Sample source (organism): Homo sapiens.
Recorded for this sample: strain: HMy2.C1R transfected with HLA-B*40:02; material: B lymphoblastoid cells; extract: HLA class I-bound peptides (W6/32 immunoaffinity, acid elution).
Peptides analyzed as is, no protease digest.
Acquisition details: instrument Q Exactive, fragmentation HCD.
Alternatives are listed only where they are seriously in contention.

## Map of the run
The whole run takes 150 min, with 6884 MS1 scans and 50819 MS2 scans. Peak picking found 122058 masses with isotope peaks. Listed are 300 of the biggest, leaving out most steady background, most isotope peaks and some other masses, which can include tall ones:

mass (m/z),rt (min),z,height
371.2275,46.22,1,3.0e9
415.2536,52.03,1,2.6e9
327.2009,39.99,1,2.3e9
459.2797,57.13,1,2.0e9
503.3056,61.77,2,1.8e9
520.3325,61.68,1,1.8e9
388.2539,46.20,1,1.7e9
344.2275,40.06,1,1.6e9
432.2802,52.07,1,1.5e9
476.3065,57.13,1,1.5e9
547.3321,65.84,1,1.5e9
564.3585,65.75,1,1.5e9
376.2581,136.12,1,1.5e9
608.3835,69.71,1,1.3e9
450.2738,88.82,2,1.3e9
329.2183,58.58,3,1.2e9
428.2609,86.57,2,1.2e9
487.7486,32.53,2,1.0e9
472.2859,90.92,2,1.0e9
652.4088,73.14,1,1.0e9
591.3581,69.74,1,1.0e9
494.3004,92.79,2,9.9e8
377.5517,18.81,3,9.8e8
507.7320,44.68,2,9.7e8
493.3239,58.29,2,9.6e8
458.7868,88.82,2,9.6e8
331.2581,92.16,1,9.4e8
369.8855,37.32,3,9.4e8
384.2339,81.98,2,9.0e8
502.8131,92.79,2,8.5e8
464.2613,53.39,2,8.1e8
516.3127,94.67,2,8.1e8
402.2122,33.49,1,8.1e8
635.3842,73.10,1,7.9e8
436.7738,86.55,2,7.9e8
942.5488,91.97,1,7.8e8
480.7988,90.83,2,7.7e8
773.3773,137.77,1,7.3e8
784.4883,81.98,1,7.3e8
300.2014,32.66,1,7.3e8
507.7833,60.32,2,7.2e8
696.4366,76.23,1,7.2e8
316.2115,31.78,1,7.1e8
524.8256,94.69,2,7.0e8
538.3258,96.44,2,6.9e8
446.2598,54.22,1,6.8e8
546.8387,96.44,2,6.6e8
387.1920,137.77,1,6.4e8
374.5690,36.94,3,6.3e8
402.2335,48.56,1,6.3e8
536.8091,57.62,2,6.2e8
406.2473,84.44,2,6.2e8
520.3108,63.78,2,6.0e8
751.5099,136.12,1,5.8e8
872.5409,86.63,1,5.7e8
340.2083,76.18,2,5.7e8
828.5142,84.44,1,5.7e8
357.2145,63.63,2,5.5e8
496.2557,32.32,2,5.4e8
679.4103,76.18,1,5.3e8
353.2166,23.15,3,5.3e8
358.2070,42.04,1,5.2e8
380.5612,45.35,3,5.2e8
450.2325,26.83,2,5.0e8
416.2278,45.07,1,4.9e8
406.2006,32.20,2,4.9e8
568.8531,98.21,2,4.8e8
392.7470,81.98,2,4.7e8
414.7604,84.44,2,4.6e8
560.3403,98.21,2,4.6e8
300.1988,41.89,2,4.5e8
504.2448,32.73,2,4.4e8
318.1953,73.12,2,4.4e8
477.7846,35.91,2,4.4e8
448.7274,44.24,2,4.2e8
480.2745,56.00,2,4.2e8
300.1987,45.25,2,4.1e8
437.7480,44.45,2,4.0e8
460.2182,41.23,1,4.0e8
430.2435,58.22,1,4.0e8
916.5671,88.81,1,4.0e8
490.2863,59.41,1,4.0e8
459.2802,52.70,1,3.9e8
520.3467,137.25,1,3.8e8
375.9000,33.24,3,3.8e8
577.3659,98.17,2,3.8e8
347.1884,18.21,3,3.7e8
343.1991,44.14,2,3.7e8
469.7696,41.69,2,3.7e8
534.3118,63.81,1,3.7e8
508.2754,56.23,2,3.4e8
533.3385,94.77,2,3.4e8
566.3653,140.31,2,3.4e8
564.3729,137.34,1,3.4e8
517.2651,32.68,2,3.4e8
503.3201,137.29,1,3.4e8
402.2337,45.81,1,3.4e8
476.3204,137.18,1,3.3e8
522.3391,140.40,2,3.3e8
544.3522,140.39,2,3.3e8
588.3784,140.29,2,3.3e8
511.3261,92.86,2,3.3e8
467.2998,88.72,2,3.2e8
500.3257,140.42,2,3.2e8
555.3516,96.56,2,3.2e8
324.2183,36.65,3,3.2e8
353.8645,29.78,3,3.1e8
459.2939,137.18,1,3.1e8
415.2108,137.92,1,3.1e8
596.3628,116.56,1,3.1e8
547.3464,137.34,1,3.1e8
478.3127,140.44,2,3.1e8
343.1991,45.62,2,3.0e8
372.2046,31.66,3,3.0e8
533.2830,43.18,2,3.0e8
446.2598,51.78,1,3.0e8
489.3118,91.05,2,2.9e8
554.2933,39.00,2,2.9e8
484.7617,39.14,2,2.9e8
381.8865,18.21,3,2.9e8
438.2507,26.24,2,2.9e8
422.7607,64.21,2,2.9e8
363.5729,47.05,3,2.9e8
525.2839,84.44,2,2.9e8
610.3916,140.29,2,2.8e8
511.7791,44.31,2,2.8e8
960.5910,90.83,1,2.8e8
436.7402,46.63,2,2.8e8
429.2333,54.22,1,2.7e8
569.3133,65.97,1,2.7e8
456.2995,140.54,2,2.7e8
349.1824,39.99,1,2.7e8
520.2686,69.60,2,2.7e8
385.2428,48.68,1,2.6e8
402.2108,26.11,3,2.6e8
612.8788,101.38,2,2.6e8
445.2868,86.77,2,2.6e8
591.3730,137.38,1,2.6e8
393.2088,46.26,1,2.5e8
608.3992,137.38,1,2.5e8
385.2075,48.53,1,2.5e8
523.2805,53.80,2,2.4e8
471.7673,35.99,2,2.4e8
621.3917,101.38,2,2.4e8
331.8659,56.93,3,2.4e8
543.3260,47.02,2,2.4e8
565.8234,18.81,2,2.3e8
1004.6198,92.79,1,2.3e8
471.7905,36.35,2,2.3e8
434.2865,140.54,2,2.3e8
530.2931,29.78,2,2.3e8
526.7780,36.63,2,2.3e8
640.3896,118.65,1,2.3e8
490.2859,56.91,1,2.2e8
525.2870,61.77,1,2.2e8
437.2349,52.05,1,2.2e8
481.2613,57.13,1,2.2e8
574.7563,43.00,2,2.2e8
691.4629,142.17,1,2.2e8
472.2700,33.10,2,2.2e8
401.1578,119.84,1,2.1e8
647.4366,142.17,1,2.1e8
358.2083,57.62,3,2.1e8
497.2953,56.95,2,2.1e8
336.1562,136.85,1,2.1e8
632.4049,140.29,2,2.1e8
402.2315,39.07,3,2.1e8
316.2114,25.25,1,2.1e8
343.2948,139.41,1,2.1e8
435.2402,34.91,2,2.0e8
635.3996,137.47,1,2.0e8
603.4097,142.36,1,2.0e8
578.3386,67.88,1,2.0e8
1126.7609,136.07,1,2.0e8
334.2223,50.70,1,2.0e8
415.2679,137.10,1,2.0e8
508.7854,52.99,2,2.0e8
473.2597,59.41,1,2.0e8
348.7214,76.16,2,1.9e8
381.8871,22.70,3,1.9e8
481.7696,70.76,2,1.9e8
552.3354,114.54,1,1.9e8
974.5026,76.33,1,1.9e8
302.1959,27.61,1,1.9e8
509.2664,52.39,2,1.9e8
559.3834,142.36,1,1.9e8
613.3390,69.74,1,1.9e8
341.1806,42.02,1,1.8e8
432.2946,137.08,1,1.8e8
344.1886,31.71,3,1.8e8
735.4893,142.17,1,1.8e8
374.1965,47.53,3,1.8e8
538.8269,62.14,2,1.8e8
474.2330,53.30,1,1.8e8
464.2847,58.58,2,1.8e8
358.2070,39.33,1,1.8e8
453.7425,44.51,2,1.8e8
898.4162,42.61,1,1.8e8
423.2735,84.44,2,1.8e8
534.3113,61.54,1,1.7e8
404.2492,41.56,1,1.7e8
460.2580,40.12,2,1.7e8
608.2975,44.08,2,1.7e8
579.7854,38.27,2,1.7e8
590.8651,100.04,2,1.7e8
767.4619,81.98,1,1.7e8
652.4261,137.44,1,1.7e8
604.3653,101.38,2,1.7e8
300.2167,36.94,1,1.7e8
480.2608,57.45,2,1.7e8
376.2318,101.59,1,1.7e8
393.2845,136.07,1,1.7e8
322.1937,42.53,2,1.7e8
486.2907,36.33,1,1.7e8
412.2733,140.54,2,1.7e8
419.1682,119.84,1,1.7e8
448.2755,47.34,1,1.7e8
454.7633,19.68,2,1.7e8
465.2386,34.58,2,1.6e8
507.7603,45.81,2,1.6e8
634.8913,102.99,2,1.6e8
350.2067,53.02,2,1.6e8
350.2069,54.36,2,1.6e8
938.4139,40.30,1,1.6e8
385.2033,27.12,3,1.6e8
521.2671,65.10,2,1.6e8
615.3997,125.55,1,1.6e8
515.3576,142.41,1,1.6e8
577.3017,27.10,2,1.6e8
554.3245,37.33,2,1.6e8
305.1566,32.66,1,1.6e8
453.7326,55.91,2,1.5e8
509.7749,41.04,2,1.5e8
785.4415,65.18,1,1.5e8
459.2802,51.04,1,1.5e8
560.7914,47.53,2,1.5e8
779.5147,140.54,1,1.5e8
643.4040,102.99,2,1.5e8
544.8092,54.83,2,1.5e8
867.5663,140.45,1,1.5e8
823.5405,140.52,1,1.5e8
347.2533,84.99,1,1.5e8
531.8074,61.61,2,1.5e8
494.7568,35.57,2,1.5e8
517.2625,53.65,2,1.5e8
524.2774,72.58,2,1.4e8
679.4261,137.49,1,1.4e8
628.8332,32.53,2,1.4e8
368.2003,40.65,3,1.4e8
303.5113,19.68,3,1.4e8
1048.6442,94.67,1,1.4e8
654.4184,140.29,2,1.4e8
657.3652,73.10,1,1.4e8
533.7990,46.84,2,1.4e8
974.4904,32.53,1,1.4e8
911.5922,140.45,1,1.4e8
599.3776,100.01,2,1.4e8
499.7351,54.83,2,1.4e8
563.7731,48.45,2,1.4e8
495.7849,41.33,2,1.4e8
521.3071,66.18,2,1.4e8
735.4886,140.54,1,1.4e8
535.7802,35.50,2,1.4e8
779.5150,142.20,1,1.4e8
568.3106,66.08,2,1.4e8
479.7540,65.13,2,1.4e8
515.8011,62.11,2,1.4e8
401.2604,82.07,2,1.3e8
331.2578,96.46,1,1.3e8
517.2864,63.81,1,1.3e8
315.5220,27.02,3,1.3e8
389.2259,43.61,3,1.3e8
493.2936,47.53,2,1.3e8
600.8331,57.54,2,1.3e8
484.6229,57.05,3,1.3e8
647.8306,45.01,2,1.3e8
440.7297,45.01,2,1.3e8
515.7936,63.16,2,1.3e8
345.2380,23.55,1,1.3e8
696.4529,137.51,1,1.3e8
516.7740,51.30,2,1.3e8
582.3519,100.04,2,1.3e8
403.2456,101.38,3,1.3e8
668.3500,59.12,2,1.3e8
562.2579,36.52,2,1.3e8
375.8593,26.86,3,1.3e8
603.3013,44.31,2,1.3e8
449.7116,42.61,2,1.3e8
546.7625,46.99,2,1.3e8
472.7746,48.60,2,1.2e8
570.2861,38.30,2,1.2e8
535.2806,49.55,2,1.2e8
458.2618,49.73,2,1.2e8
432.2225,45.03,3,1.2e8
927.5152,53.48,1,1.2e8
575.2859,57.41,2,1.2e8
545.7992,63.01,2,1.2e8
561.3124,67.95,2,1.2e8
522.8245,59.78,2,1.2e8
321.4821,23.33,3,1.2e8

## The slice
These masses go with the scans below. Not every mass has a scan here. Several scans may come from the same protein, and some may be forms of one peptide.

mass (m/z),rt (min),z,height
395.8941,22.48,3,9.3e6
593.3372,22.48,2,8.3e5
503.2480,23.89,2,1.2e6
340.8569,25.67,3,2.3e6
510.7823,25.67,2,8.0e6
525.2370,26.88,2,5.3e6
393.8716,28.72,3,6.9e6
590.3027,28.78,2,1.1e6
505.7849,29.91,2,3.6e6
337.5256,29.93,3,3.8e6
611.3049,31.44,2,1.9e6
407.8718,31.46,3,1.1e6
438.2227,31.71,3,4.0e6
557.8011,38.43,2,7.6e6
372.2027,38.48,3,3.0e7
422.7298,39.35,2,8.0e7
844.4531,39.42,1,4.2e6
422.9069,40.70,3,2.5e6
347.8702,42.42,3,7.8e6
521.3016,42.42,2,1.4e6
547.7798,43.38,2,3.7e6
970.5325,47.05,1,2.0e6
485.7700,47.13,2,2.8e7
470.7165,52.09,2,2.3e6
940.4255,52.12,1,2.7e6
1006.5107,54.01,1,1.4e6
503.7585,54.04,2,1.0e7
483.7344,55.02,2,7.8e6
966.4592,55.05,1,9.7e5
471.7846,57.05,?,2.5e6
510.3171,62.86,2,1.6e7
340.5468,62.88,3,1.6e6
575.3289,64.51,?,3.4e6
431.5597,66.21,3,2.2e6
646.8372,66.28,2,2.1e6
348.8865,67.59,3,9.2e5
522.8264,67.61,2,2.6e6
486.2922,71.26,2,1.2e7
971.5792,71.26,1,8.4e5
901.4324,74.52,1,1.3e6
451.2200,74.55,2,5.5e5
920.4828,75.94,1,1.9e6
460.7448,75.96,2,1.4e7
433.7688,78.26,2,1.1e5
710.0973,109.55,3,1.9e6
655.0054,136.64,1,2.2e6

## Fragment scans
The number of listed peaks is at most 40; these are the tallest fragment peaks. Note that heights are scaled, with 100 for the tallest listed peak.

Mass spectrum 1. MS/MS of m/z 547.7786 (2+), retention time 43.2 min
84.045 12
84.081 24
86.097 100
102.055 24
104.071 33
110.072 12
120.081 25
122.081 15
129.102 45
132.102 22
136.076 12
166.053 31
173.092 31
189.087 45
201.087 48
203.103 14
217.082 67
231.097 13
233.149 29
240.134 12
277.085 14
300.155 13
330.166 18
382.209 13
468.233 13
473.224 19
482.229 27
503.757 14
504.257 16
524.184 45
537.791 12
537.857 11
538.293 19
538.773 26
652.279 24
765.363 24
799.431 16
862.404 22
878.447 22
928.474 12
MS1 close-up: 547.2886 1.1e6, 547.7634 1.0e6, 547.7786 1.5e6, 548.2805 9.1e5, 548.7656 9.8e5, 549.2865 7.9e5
Top candidate: TEM[Oxidation]LTRNTL - very likely, 90%
From: E3 ubiquitin-protein ligase RNF213 (RNF213, Q63HN8)
What each peak is: imm L/I = 86.097, y2 = 233.149, b8²⁺ = 482.229, precursor-H2O²⁺ = 538.773, imm E = 102.055, y1 = 132.102, b7 = 862.404, b8-H2O²⁺ = 473.224, y3-NH3 = 330.166, a2 = 203.103, b2 = 231.097, imm E-H2O = 84.045

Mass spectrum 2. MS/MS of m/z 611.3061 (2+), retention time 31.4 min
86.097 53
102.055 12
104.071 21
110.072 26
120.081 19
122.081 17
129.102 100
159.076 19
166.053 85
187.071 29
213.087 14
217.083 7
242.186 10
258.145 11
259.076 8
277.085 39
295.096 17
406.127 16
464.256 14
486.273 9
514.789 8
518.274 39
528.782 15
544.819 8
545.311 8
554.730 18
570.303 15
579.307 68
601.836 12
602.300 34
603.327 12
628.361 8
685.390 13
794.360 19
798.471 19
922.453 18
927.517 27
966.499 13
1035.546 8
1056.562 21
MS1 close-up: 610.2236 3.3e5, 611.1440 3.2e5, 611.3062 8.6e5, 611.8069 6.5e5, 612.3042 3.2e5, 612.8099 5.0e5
Top candidate: GELKKEIEEM[Oxidation] - near certain, 99%
From: Probable ATP-dependent RNA helicase DDX46 (DDX46, Q7L014)
What each peak is: y1 = 166.053, precursor-CH4SO²⁺ = 579.307, imm L/I = 86.097, y2-H2O = 277.085, y8²⁺ = 518.274, precursor-H2O²⁺ = 602.300, b2 = 187.071, b8 = 927.517, b9 = 1056.562, b7 = 798.471, a2 = 159.076, y6 = 794.360, y7 = 922.453, y2 = 295.096, y3-H2O = 406.127, b9²⁺ = 528.782, b8²⁺ = 464.256, b6 = 685.390, imm E = 102.055, KE internal = 258.145, LK internal = 242.186, y8-CH4SO²⁺ = 486.273, y8 = 1035.546

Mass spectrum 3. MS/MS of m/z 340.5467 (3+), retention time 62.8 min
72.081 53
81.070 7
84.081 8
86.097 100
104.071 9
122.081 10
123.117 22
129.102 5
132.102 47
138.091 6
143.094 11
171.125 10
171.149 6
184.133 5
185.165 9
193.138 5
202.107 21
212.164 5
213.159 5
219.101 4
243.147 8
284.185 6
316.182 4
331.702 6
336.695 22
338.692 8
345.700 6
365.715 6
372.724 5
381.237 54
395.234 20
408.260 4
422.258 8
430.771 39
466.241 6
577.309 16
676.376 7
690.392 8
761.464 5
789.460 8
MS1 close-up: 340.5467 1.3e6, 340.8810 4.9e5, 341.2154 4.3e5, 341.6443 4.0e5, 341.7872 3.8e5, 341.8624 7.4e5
Top candidate: REYKLVVL - near certain, 99%
From: Ras-related protein Rap-1A (RAP1A, P62834) (or a close relative)
What each peak is: imm L/I = 86.097, imm V = 72.081, y1 = 132.102, b5-H2O²⁺ = 336.695, b6²⁺ = 395.234, b4 = 577.309, b5 = 690.392, imm K-NH3 = 84.081, b6 = 789.460, b5²⁺ = 345.700, y2-H2O = 213.159, a6 = 761.464

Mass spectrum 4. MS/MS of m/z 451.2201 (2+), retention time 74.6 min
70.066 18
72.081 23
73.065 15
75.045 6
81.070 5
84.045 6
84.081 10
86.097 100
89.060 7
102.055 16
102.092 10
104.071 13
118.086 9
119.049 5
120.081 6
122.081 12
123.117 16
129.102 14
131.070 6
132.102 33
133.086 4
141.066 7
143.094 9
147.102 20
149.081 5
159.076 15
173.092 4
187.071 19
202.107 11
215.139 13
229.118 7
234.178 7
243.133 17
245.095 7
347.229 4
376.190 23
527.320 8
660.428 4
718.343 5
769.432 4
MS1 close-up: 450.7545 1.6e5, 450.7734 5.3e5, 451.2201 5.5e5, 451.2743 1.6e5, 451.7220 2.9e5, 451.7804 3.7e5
Top candidate: GEEPLPM[Oxidation]L - very likely, 85%; alternatively none of these - long shot, 15%
From: DNA topoisomerase 2-alpha (TOP2A, P11388)
What each peak is: imm L/I = 86.097, y1 = 132.102, y3 = 376.190, b2 = 187.071, imm P = 70.066, imm E = 102.055, a2 = 159.076, y2-CH4SO = 215.139, imm E-H2O = 84.045

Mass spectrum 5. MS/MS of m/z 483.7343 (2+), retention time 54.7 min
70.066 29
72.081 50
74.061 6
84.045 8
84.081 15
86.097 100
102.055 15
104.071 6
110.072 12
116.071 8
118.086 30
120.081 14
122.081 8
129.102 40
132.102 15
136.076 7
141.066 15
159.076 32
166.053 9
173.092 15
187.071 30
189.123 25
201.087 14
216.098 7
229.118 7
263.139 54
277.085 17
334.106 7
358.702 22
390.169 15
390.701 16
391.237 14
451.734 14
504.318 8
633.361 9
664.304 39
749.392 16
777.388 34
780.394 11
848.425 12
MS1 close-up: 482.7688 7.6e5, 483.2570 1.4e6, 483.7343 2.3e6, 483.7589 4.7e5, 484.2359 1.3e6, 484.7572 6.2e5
Top candidate: GEM[Oxidation]ELKPF - near certain, 99%
From: DNA topoisomerase 2-alpha (TOP2A, P11388)
What each peak is: imm L/I = 86.097, y2 = 263.139, a2 = 159.076, b2 = 187.071, imm P = 70.066, y6-CH4SO²⁺ = 358.702, EM[Oxidation] internal = 277.085, y6²⁺ = 390.701, imm K-NH3 = 84.081, M[Oxidation]EL internal = 390.169, imm E = 102.055, y3 = 391.237, imm F = 120.081, precursor-CH4SO²⁺ = 451.734, y6 = 780.394, y5 = 633.361, imm E-H2O = 84.045, y4 = 504.318, b3 = 334.106

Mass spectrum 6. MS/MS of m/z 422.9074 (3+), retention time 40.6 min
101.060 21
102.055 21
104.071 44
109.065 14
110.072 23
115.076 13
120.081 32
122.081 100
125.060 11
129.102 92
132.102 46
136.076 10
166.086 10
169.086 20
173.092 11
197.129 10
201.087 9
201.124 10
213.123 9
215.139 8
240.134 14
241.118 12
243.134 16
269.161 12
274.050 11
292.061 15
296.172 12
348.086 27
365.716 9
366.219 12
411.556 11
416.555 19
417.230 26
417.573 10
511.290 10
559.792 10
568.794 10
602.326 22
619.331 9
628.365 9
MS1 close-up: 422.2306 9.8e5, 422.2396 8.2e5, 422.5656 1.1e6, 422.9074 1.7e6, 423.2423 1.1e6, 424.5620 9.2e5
Top candidate: KELEKQIEHL - very likely, 90%
From: Microtubule-actin cross-linking factor 1, isoforms 1/2/3/4/5 (MACF1, Q9UPN3)
What each peak is: y1 = 132.102, precursor-NH3³⁺ = 417.230, imm H = 110.072, imm E = 102.055, b2-H2O = 240.134, b2-NH3 = 241.118, y2 = 269.161, b9-NH3²⁺ = 559.792, y4 = 511.290, b5 = 628.365

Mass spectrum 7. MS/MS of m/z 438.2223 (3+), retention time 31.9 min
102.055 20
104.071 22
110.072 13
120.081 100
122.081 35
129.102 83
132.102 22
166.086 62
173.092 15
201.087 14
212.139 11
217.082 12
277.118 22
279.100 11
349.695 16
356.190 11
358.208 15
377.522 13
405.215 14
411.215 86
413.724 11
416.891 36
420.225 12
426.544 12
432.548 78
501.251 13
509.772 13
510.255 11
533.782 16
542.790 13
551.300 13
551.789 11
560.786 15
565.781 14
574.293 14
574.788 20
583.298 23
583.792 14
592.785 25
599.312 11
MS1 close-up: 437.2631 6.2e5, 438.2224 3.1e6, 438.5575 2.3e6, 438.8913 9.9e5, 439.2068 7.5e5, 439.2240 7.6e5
Top candidate: KERESIM[Oxidation]KEF - very likely, 90%
From: Eukaryotic initiation factor 4A-III (EIF4A3, P38919)
What each peak is: imm F = 120.081, precursor-NH3³⁺ = 432.548, y1 = 166.086, precursor-CH4SO³⁺ = 416.891, y9²⁺ = 592.785, y2-H2O = 277.118, imm E = 102.055, y9-CH4SO²⁺ = 560.786, b9²⁺ = 574.293, y3-H2O = 405.215, b9-NH3²⁺ = 565.781, b8²⁺ = 509.772, b8-NH3²⁺ = 501.251

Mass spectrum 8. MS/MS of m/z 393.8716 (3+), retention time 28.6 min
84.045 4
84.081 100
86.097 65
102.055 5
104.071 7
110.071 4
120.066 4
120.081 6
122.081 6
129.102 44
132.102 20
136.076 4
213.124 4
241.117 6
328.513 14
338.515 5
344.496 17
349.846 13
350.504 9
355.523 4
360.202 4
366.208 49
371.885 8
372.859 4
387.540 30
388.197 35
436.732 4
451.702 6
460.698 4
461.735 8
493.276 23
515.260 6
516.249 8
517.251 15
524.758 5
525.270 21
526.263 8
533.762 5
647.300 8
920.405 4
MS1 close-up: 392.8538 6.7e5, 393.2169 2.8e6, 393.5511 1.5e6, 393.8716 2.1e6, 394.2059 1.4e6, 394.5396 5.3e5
Top candidate: KEFKDREDL - near certain, 99%
From: Tropomodulin-1 (TMOD1, P28289)
What each peak is: imm K-NH3 = 84.081, imm L/I = 86.097, y6²⁺ = 388.197, y1 = 132.102, y8-H2O²⁺ = 517.251, b8-NH3²⁺ = 516.249, y5 = 647.300, y7²⁺ = 461.735, y8²⁺ = 526.263, b2-NH3 = 241.117, imm F = 120.081, imm E = 102.055, b8²⁺ = 524.758, imm E-H2O = 84.045

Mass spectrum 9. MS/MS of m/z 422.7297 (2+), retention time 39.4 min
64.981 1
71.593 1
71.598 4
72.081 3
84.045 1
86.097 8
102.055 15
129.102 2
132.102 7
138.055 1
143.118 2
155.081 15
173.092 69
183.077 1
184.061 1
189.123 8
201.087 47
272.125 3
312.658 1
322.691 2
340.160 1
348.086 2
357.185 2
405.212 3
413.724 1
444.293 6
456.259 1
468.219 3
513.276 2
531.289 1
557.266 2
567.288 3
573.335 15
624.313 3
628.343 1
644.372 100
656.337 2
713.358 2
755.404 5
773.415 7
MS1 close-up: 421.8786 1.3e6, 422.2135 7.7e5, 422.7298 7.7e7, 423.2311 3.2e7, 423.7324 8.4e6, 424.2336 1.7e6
Top candidate: AEAERVGL - near certain, 99%
From: DNA topoisomerase 2-alpha (TOP2A, P11388)
What each peak is: y6 = 644.372, a2 = 173.092, b2 = 201.087, y5 = 573.335, imm E = 102.055, y2 = 189.123, imm L/I = 86.097, y1 = 132.102, y7 = 773.415, y4 = 444.293, y7-H2O = 755.404, imm V = 72.081, b3 = 272.125, b5 = 557.266, b6 = 656.337, b7²⁺ = 357.185, y6²⁺ = 322.691, b7 = 713.358, a6 = 628.343, b2-H2O = 183.077, imm E-H2O = 84.045, AERV internal = 456.259, precursor-H2O²⁺ = 413.724

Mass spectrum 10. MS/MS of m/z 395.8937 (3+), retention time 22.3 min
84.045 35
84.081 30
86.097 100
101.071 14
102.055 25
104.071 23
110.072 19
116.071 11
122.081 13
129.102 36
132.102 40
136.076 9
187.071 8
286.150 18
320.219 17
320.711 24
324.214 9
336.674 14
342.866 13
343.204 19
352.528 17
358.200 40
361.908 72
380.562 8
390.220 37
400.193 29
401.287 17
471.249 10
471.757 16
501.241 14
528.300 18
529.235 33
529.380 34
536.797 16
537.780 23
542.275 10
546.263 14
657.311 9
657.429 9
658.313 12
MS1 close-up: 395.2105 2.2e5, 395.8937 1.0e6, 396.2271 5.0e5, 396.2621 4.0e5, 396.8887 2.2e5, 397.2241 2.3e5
Top candidate: RENEQKRIL - near certain, 99%
From: Beta-catenin-like protein 1 (CTNNBL1, Q8WYA6)
What each peak is: imm L/I = 86.097, y1 = 132.102, precursor-NH3³⁺ = 390.220, imm E-H2O = 84.045, y4 = 529.380, b4 = 529.235, imm K-NH3 = 84.081, b3 = 400.193, imm E = 102.055, y5-NH3²⁺ = 320.711, b2 = 286.150, y3 = 401.287, a4 = 501.241, imm Q = 101.071, b7²⁺ = 471.249

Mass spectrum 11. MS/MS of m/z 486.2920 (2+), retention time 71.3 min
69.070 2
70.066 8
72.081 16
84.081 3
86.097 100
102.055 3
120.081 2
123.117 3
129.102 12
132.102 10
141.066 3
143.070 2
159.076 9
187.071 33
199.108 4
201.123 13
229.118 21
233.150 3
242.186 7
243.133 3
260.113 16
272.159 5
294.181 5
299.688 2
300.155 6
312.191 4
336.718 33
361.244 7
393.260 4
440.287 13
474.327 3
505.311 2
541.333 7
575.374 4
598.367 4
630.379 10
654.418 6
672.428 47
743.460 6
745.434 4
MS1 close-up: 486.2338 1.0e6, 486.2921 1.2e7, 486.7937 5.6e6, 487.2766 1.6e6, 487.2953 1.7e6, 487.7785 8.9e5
Top candidate: GEIPTLKTL - near certain, 99%
From: S-phase kinase-associated protein 2 (SKP2, Q13309)
What each peak is: imm L/I = 86.097, y6 = 672.428, b2 = 187.071, y6²⁺ = 336.718, PTLK internal = 440.287, y1 = 132.102, a2 = 159.076, imm P = 70.066, PTLKT internal = 541.333, LK internal = 242.186, y3 = 361.244, b3 = 300.155, y6-H2O = 654.418, IPT-H2O internal = 294.181, a3 = 272.159, IPT internal = 312.191, y5 = 575.374, y7²⁺ = 393.260, PT internal = 199.108, y2 = 233.150, imm E = 102.055, imm K-NH3 = 84.081, y4 = 474.327, EI internal = 243.133

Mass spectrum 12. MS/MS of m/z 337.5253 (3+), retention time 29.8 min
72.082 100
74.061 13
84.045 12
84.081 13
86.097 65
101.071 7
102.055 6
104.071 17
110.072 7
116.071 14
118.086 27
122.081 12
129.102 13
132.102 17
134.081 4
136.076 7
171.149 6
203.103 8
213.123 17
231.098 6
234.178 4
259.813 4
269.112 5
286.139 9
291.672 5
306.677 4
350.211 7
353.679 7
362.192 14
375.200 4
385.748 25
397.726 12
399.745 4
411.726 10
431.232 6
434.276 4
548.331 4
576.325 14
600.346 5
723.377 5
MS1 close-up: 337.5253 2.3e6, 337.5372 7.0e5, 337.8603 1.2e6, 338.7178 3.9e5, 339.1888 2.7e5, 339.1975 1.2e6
Top candidate: TEKHVQVAV - very likely, 90%; alternatively KTDIHQVAV - long shot, 5%
The fragments do not clearly separate these candidates.
From: S-phase kinase-associated protein 2 (SKP2, Q13309)
What each peak is (first sequence): imm V = 72.082, y1 = 118.086, b6²⁺ = 362.192, a1 = 74.061, imm K-NH3 = 84.081, imm E-H2O = 84.045, b7²⁺ = 411.726, a2 = 203.103, b6-NH3²⁺ = 353.679, imm Q = 101.071, imm H = 110.072, b2 = 231.098, imm E = 102.055, b6 = 723.377

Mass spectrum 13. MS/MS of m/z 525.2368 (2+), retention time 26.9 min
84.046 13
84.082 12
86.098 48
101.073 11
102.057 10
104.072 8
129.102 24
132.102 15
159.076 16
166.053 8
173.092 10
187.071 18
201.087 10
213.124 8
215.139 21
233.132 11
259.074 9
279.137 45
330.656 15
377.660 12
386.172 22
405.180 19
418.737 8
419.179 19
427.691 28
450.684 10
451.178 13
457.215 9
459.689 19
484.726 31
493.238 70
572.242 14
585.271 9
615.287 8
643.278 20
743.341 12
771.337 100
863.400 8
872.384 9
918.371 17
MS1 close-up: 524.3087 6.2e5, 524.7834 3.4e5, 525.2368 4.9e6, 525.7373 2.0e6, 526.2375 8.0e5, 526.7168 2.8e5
Top candidate: GENRDAQM[Oxidation]L - near certain, 99%
From: Transcription elongation factor SPT6 (SUPT6H, Q7KZ85)
What each peak is: b7 = 771.337, precursor-CH4SO²⁺ = 493.238, imm L/I = 86.098, y2 = 279.137, b7²⁺ = 386.172, y2-CH4SO = 215.139, b6 = 643.278, b8²⁺ = 459.689, b2 = 187.071, b8 = 918.371, a2 = 159.076, y1 = 132.102, b5 = 572.242, b8-NH3²⁺ = 451.178, b7-NH3²⁺ = 377.660, a7 = 743.341, b8-H2O²⁺ = 450.684, b4 = 457.215, y7 = 863.400, a6 = 615.287

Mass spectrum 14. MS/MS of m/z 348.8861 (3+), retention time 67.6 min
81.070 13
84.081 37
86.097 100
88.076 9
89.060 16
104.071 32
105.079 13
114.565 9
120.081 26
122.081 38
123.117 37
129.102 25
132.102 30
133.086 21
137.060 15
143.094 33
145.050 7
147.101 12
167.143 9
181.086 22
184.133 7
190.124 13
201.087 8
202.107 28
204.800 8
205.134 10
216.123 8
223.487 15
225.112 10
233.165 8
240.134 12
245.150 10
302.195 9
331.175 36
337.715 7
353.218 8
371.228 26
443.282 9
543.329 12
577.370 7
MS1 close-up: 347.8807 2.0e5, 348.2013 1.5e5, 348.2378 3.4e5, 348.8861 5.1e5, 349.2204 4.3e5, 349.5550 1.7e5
Top candidate: KELPGKFLL - very likely, 90%
From: Transcription elongation factor SPT6 (SUPT6H, Q7KZ85)
What each peak is: imm L/I = 86.097, imm K-NH3 = 84.081, y1 = 132.102, b3 = 371.228, imm F = 120.081, PGKFL internal = 543.329, b2-H2O = 240.134, b3-H2O = 353.218, y6²⁺ = 337.715, y5 = 577.370

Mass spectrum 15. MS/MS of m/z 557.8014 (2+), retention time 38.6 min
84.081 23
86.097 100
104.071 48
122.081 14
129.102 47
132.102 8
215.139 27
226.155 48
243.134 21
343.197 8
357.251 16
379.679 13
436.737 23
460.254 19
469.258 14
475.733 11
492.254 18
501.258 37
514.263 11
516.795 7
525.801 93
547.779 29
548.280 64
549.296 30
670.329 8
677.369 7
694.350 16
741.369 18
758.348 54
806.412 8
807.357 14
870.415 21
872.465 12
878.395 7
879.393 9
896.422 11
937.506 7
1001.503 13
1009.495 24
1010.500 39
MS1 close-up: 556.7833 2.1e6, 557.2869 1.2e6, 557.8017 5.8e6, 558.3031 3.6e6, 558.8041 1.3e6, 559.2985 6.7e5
Top candidate: IEDRPM[Oxidation]PKL - near certain, 99%
From: Mitotic checkpoint serine/threonine-protein kinase BUB1 beta (BUB1B, O60566)
What each peak is: imm L/I = 86.097, precursor-CH4SO²⁺ = 525.801, b6 = 758.348, y8²⁺ = 501.258, a2 = 215.139, imm K-NH3 = 84.081, y7²⁺ = 436.737, b2 = 243.134, b8²⁺ = 492.254, y3 = 357.251, b6-CH4SO = 694.350, y8-CH4SO²⁺ = 469.258, y8 = 1001.503, b6²⁺ = 379.679, y7 = 872.465, b4 = 514.263, y1 = 132.102, y8-CH4SO = 937.506

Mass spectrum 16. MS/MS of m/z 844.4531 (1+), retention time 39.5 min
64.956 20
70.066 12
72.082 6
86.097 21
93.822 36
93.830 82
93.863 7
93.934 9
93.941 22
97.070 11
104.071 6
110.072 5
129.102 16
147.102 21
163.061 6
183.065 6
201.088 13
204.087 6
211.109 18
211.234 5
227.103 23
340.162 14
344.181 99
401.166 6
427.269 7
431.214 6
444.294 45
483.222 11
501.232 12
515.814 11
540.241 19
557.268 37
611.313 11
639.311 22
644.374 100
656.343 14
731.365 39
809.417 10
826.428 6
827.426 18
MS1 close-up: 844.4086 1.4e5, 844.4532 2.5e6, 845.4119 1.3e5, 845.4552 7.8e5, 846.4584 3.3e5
Same neutral mass as scan 9, in a different charge state and at about the same time. The peaks in common include that scan's b2, b5, b6, y4 and y6.
Top candidate: AEAERVGL - near certain, 98%
From: DNA topoisomerase 2-alpha (TOP2A, P11388)
What each peak is: y6 = 644.374, y4 = 444.294, b5 = 557.268, b6-NH3 = 639.311, imm L/I = 86.097, b5-NH3 = 540.241, precursor-NH3 = 827.426, b6 = 656.343, b2 = 201.088, y4-NH3 = 427.269, imm V = 72.082, b4 = 401.166

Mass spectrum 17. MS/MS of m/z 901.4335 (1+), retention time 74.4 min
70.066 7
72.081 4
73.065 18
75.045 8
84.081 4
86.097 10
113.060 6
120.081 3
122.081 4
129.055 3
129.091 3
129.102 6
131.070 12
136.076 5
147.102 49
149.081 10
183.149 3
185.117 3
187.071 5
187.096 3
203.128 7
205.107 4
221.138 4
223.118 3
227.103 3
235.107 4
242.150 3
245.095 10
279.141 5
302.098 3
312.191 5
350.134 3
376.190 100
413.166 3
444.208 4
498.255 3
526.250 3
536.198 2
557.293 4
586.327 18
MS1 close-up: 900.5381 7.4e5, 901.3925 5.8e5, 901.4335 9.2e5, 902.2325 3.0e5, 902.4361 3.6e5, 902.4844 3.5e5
Top candidate: GEEPLPM[Oxidation]L - near certain, 99%
From: DNA topoisomerase 2-alpha (TOP2A, P11388)
What each peak is: y3 = 376.190, y5 = 586.327, PM[Oxidation] internal = 245.095, imm L/I = 86.097, imm P = 70.066, y3-CH4SO = 312.191, b2 = 187.071, y2 = 279.141, b5 = 526.250, b4 = 413.166, EP internal = 227.103, a5 = 498.255

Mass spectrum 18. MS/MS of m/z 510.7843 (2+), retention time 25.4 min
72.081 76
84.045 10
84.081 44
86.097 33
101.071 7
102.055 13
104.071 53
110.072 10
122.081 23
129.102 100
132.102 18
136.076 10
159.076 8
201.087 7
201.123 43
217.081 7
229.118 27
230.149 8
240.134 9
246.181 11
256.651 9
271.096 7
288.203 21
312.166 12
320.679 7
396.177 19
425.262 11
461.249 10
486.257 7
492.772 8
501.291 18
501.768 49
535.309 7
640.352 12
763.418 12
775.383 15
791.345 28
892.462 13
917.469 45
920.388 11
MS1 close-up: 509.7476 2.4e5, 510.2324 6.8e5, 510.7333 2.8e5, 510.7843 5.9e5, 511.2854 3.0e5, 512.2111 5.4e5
Top candidate: KEIDTSTKV - near certain, 99%
From: Retinoblastoma-associated protein (RB1, P06400)
What each peak is: imm V = 72.081, imm K-NH3 = 84.081, imm L/I = 86.097, b7 = 775.383, imm E = 102.055, y8 = 892.462, y7 = 763.418, y2 = 246.181, imm E-H2O = 84.045, b2-H2O = 240.134, a2 = 230.149, y5 = 535.309, b4 = 486.257

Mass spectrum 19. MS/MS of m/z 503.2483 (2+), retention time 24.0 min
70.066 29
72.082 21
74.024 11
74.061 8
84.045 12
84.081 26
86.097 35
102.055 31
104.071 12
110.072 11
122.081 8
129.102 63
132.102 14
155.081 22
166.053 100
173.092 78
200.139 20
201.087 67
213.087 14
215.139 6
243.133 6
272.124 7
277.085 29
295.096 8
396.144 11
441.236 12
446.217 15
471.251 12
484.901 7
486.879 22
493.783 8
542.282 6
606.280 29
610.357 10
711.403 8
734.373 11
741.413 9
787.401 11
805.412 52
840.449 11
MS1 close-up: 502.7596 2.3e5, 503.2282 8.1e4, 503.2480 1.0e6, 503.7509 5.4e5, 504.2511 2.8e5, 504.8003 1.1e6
Top candidate: AEAKPITEM[Oxidation] - near certain, 99%
From: Transcription factor BTF3 homolog 4 (BTF3L4, Q96K17)
What each peak is: y1 = 166.053, a2 = 173.092, b2 = 201.087, y7 = 805.412, imm L/I = 86.097, imm E = 102.055, y2-H2O = 277.085, imm P = 70.066, y5 = 606.280, imm K-NH3 = 84.081, AK internal = 200.139, imm E-H2O = 84.045, PITE internal = 441.236, precursor-CH4SO²⁺ = 471.251, y3 = 396.144, b8 = 840.449, y7-H2O = 787.401, y6 = 734.373, b6 = 610.357, y7-CH4SO = 741.413, imm T = 74.061, b7 = 711.403, y2 = 295.096, b3 = 272.124, IT internal = 215.139, y5-CH4SO = 542.282

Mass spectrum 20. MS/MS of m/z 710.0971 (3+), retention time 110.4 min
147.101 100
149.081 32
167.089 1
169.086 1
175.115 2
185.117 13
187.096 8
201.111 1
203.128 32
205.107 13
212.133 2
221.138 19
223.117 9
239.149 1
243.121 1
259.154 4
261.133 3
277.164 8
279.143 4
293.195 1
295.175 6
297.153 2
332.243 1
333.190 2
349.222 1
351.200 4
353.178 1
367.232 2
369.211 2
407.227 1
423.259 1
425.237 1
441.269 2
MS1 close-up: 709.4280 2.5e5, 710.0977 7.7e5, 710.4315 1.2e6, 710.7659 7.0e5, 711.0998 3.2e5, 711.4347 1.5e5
Top candidate: not identified

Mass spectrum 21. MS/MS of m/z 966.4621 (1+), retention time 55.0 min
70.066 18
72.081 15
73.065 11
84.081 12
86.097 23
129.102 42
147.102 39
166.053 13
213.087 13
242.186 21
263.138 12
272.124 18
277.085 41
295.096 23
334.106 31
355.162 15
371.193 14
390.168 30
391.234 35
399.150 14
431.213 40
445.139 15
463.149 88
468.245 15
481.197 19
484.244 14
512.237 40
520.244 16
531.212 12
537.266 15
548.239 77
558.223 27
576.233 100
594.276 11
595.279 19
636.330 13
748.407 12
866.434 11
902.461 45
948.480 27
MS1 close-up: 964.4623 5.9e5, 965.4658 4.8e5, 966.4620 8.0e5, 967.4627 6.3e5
Same neutral mass as scan 5, in a different charge state and at about the same time. Recurring here: that scan's b3, y2 and y3.
Top candidate: GEM[Oxidation]ELKPF - near certain, 99%
From: DNA topoisomerase 2-alpha (TOP2A, P11388)
What each peak is: b5 = 576.233, b4 = 463.149, a5 = 548.239, precursor-CH4SO = 902.461, b5-CH4SO = 512.237, y3 = 391.234, b3 = 334.106, M[Oxidation]EL internal = 390.168, b5-H2O = 558.223, imm L/I = 86.097, imm P = 70.066, b4-H2O = 445.139, b4-CH4SO = 399.150, imm K-NH3 = 84.081, y2 = 263.138

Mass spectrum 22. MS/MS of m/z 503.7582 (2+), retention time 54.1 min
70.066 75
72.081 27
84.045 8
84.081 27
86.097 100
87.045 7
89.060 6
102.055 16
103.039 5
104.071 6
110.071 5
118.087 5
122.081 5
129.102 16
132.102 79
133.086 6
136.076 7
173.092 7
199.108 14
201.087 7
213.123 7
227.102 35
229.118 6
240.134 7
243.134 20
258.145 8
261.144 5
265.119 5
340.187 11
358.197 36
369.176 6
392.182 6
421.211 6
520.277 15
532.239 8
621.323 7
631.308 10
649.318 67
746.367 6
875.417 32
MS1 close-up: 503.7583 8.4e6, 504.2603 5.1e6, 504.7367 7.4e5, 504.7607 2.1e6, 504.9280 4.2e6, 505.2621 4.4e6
Top candidate: KEYVEPEL - near certain, 99%
From: Transcription elongation factor SPT6 (SUPT6H, Q7KZ85)
What each peak is: imm L/I = 86.097, y1 = 132.102, imm P = 70.066, b5 = 649.318, y3 = 358.197, EP internal = 227.102, b7 = 875.417, imm K-NH3 = 84.081, imm V = 72.081, y2-H2O = 243.134, imm E = 102.055, b4 = 520.277, EP-CO internal = 199.108, y3-H2O = 340.187, b5-H2O = 631.308, imm E-H2O = 84.045, b2 = 258.145, b2-H2O = 240.134, a5 = 621.323, imm Y = 136.076, EYV internal = 392.182, b3 = 421.211, b6 = 746.367, VE internal = 229.118, y2 = 261.144

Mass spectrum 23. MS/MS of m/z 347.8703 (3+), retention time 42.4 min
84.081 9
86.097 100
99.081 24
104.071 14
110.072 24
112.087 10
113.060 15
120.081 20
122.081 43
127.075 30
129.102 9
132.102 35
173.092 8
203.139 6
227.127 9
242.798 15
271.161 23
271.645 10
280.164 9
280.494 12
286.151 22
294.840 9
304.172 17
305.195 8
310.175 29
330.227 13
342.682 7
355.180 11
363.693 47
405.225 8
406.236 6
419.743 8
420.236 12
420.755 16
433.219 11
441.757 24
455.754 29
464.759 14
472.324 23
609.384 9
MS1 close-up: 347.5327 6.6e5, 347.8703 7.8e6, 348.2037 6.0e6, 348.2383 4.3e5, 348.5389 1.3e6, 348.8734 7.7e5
Top candidate: REFHRIAL - near certain, 99%
From: Lon protease homolog 2, peroxisomal (LONP2, Q86WA8)
What each peak is: imm L/I = 86.097, b5²⁺ = 363.693, y1 = 132.102, b7²⁺ = 455.754, imm H = 110.072, y4 = 472.324, b2 = 286.151, imm F = 120.081, b6²⁺ = 420.236, b3 = 433.219, b5-NH3²⁺ = 355.180, imm R-NH3 = 112.087, y5 = 609.384, y5²⁺ = 305.195, a3 = 405.225, y2 = 203.139

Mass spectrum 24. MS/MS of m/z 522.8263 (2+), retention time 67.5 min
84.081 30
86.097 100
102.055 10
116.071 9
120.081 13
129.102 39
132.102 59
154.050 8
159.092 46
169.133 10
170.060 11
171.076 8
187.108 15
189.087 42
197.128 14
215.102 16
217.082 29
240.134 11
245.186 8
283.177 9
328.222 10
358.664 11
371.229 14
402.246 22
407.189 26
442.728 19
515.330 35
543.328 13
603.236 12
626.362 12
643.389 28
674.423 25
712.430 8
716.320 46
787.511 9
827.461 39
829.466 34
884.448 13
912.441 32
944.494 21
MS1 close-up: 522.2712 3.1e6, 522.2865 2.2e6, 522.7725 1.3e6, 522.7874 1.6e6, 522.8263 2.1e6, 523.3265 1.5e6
Top candidate: KELPGKFLL - near certain, 99%
From: Transcription elongation factor SPT6 (SUPT6H, Q7KZ85)
What each peak is: imm L/I = 86.097, y1 = 132.102, imm K-NH3 = 84.081, y6 = 674.423, b3 = 371.229, PGKFL internal = 543.328, imm F = 120.081, b2-H2O = 240.134, imm E = 102.055, y7 = 787.511, PGK internal = 283.177, y2 = 245.186

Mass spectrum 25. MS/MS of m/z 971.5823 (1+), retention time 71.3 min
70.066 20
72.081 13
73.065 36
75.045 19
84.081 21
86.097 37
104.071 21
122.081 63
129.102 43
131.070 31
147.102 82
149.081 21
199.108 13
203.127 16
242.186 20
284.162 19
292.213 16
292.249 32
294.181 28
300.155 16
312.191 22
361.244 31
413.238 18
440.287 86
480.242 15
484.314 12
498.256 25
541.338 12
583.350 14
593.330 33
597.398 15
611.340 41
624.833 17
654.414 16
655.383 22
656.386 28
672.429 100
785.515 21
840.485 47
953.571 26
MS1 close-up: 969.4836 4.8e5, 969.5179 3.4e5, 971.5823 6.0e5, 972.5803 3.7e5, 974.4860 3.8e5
Same neutral mass as scan 11, in a different charge state and at about the same time. Shared peaks include that scan's b3, y3 and y6.
Top candidate: GEIPTLKTL - near certain, 99%
From: S-phase kinase-associated protein 2 (SKP2, Q13309)
What each peak is: y6 = 672.429, PTLK internal = 440.287, b8 = 840.485, b6 = 611.340, imm L/I = 86.097, b6-H2O = 593.330, y3 = 361.244, IPT-H2O internal = 294.181, precursor-H2O = 953.571, b5 = 498.256, IPT internal = 312.191, imm K-NH3 = 84.081, y7 = 785.515, imm P = 70.066, b3 = 300.155, y6-H2O = 654.414, b5-H2O = 480.242, a6 = 583.350, PTLKT internal = 541.338

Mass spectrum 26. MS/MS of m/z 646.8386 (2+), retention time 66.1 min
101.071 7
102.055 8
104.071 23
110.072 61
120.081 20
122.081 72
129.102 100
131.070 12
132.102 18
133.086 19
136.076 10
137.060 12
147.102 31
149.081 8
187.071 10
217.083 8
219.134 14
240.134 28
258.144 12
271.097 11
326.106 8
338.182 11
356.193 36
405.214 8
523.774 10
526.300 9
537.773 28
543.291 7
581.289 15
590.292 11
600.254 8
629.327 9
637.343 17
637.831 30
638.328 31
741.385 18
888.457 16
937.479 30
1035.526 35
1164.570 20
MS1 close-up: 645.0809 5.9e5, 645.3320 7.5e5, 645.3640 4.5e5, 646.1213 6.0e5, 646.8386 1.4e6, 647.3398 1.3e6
Top candidate: KEFFSQGIHSL - near certain, 99%
From: E3 ubiquitin-protein ligase listerin (LTN1, O94822)
What each peak is: imm H = 110.072, y3 = 356.193, y9 = 1035.526, precursor-NH3²⁺ = 638.328, b8 = 937.479, precursor-H2O²⁺ = 637.831, b2-H2O = 240.134, b9²⁺ = 537.773, imm F = 120.081, y10 = 1164.570, y1 = 132.102, y7 = 741.385, y8 = 888.457, b10²⁺ = 581.289, y2 = 219.134, b2 = 258.144, y3-H2O = 338.182, y5 = 526.300, imm E = 102.055, b3 = 405.214, imm Q = 101.071

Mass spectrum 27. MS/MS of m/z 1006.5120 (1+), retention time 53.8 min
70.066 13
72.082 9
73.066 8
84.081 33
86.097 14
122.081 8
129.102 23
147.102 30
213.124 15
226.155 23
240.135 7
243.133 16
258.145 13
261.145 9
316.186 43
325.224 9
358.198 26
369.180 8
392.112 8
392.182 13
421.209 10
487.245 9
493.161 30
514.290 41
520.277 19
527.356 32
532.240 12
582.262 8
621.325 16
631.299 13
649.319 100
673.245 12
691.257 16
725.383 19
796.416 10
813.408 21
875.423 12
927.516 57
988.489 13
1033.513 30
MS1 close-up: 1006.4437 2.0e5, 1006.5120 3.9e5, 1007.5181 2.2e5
Same neutral mass as scan 22, in a different charge state and at about the same time. Shared peaks include scan 22's b2, b3, b4, b5, b7, y2 and y3.
Top candidate: KEYVEPEL - near certain, 99%
From: Transcription elongation factor SPT6 (SUPT6H, Q7KZ85)
What each peak is: b5 = 649.319, imm K-NH3 = 84.081, y3 = 358.198, b4 = 520.277, y2-H2O = 243.133, a5 = 621.325, imm L/I = 86.097, imm P = 70.066, EYV internal = 392.182, precursor-H2O = 988.489, b2 = 258.145, b7 = 875.423, b3 = 421.209, y2 = 261.145, imm V = 72.082, y4 = 487.245

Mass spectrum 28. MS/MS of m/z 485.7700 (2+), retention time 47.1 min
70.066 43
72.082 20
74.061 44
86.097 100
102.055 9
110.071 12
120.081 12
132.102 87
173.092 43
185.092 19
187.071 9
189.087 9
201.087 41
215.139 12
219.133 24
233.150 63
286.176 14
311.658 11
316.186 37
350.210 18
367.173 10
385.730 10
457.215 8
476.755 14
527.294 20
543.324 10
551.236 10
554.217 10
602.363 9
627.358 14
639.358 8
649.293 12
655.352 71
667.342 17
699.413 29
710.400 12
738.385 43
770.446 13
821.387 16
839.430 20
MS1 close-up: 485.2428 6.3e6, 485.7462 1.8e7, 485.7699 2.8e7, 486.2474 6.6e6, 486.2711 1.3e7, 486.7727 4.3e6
Top candidate: GENRPIATL - very likely, 95%
From: SUMO-interacting motif-containing protein 1 (SIMC1, Q8NDZ2)
What each peak is: imm L/I = 86.097, y1 = 132.102, y2 = 233.150, imm T = 74.061, imm P = 70.066, AT internal = 173.092, b7 = 738.385, b8 = 839.430, y3-H2O = 286.176, y2-H2O = 215.139, b2 = 187.071, imm E = 102.055, b4 = 457.215

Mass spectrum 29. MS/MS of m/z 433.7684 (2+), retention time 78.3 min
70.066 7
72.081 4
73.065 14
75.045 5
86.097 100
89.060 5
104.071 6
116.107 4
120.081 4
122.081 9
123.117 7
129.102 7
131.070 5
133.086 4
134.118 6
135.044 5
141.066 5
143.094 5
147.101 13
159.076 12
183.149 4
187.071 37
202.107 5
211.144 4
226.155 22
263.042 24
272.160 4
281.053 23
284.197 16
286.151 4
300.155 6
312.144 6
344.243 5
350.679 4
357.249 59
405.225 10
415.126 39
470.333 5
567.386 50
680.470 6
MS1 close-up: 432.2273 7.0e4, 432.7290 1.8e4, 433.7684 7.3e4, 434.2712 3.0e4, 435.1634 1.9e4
Top candidate: GEIPLPKL - very likely, 90%
From: Protein GPR107 (GPR107, Q5VW38)
What each peak is: imm L/I = 86.097, y3 = 357.249, y5 = 567.386, b2 = 187.071, PK internal = 226.155, y5²⁺ = 284.197, a2 = 159.076, imm P = 70.066, b3 = 300.155, y6 = 680.470, y4 = 470.333, IP internal = 211.144, a3 = 272.160, IP-CO internal = 183.149

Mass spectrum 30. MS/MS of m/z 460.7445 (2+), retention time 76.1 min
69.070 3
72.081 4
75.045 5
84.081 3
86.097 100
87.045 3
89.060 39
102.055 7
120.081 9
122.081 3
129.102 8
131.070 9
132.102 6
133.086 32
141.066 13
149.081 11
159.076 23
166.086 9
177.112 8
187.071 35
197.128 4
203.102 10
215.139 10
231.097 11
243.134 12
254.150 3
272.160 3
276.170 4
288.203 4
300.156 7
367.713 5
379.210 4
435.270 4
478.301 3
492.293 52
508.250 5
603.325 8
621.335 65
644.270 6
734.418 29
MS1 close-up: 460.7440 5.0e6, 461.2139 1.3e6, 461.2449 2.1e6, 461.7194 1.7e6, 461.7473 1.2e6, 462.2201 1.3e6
Top candidate: GEIEGFRL - near certain, 99%
From: Transforming growth factor beta-1 proprotein (TGFB1, P01137)
What each peak is: imm L/I = 86.097, y5 = 621.335, y4 = 492.293, b2 = 187.071, y6 = 734.418, a2 = 159.076, EI internal = 243.134, EI-CO internal = 215.139, imm F = 120.081, y5-H2O = 603.325, b3 = 300.156, imm E = 102.055, y1 = 132.102, y6²⁺ = 367.713, y3 = 435.270, y2 = 288.203, a3 = 272.160

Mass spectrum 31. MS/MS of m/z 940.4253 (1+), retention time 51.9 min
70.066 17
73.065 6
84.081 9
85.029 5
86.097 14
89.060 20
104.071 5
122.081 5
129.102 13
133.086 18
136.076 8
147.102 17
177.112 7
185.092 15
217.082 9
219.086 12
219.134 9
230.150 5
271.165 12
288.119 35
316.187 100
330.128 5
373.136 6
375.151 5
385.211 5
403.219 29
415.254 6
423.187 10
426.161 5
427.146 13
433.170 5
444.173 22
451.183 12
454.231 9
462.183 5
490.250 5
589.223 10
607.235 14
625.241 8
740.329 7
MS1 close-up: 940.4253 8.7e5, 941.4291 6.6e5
Top candidate: SEAYSSPSI - near certain, 99%
From: Dolichyl-diphosphooligosaccharide--protein glycosyltransferase subunit STT3A (STT3A, P46977)
What each peak is: y3 = 316.187, b3 = 288.119, y4 = 403.219, imm P = 70.066, SP internal = 185.092, imm L/I = 86.097, b6-H2O = 607.235, b4 = 451.183, a4 = 423.187, b2 = 217.082, y2 = 219.134, imm Y = 136.076, b6 = 625.241, b4-H2O = 433.170, y5 = 490.250, y4-H2O = 385.211

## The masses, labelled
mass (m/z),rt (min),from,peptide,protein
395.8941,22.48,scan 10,RENEQKRIL,CTNNBL1
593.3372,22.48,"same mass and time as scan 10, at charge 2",RENEQKRIL,CTNNBL1
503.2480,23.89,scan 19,AEAKPITEM[Oxidation],BTF3L4
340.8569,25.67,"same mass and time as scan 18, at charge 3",KEIDTSTKV,RB1
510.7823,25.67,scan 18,KEIDTSTKV,RB1
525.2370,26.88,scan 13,GENRDAQM[Oxidation]L,SUPT6H
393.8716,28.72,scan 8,KEFKDREDL,TMOD1
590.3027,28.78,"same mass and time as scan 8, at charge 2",KEFKDREDL,TMOD1
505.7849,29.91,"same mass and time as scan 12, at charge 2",TEKHVQVAV,SKP2
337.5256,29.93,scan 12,TEKHVQVAV,SKP2
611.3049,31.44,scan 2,GELKKEIEEM[Oxidation],DDX46
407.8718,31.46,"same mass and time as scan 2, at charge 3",GELKKEIEEM[Oxidation],DDX46
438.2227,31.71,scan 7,KERESIM[Oxidation]KEF,EIF4A3
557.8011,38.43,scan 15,IEDRPM[Oxidation]PKL,BUB1B
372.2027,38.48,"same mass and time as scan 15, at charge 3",IEDRPM[Oxidation]PKL,BUB1B
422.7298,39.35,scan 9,AEAERVGL,TOP2A
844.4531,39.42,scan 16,AEAERVGL,TOP2A
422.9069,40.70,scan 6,KELEKQIEHL,MACF1
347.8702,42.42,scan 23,REFHRIAL,LONP2
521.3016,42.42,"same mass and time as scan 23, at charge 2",REFHRIAL,LONP2
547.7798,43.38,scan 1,TEM[Oxidation]LTRNTL,RNF213
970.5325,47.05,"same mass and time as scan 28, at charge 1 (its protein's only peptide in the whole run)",GENRPIATL,SIMC1 (rests on one peptide)
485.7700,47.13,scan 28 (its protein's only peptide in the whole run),GENRPIATL,SIMC1 (rests on one peptide)
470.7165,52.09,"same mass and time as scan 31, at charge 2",SEAYSSPSI,STT3A
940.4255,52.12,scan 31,SEAYSSPSI,STT3A
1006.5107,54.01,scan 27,KEYVEPEL,SUPT6H
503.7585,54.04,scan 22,KEYVEPEL,SUPT6H
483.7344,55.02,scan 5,GEM[Oxidation]ELKPF,TOP2A
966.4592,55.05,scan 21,GEM[Oxidation]ELKPF,TOP2A
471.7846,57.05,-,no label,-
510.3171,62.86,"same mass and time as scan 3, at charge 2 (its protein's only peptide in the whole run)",REYKLVVL,RAP1A (or a close relative) (rests on one peptide)
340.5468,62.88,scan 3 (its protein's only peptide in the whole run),REYKLVVL,RAP1A (or a close relative) (rests on one peptide)
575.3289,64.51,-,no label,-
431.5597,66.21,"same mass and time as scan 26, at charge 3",KEFFSQGIHSL,LTN1
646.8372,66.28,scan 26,KEFFSQGIHSL,LTN1
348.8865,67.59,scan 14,KELPGKFLL,SUPT6H
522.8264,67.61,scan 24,KELPGKFLL,SUPT6H
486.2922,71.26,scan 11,GEIPTLKTL,SKP2
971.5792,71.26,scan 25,GEIPTLKTL,SKP2
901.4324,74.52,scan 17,GEEPLPM[Oxidation]L,TOP2A
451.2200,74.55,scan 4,GEEPLPM[Oxidation]L,TOP2A
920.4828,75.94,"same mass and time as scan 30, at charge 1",GEIEGFRL,TGFB1
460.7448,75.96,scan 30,GEIEGFRL,TGFB1
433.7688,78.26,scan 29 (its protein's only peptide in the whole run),GEIPLPKL,GPR107 (rests on one peptide)
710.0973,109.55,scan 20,no label,-
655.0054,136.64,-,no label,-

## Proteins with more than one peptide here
- Scans 4, 5, 9, 16, 17 and 21: 3 peptides of DNA topoisomerase 2-alpha (TOP2A, P11388). These scans cover residues 202-209, 882-889 and 978-985 of its 1531 residues.
- Scans 11, 12 and 25: 2 peptides of S-phase kinase-associated protein 2 (SKP2, Q13309). These scans cover residues 270-278 and 357-365 of its 424 residues.
- Scans 13, 14, 22, 24 and 27: 3 peptides of Transcription elongation factor SPT6 (SUPT6H, Q7KZ85). These scans cover residues 381-388, 852-860 and 1466-1474 of its 1726 residues.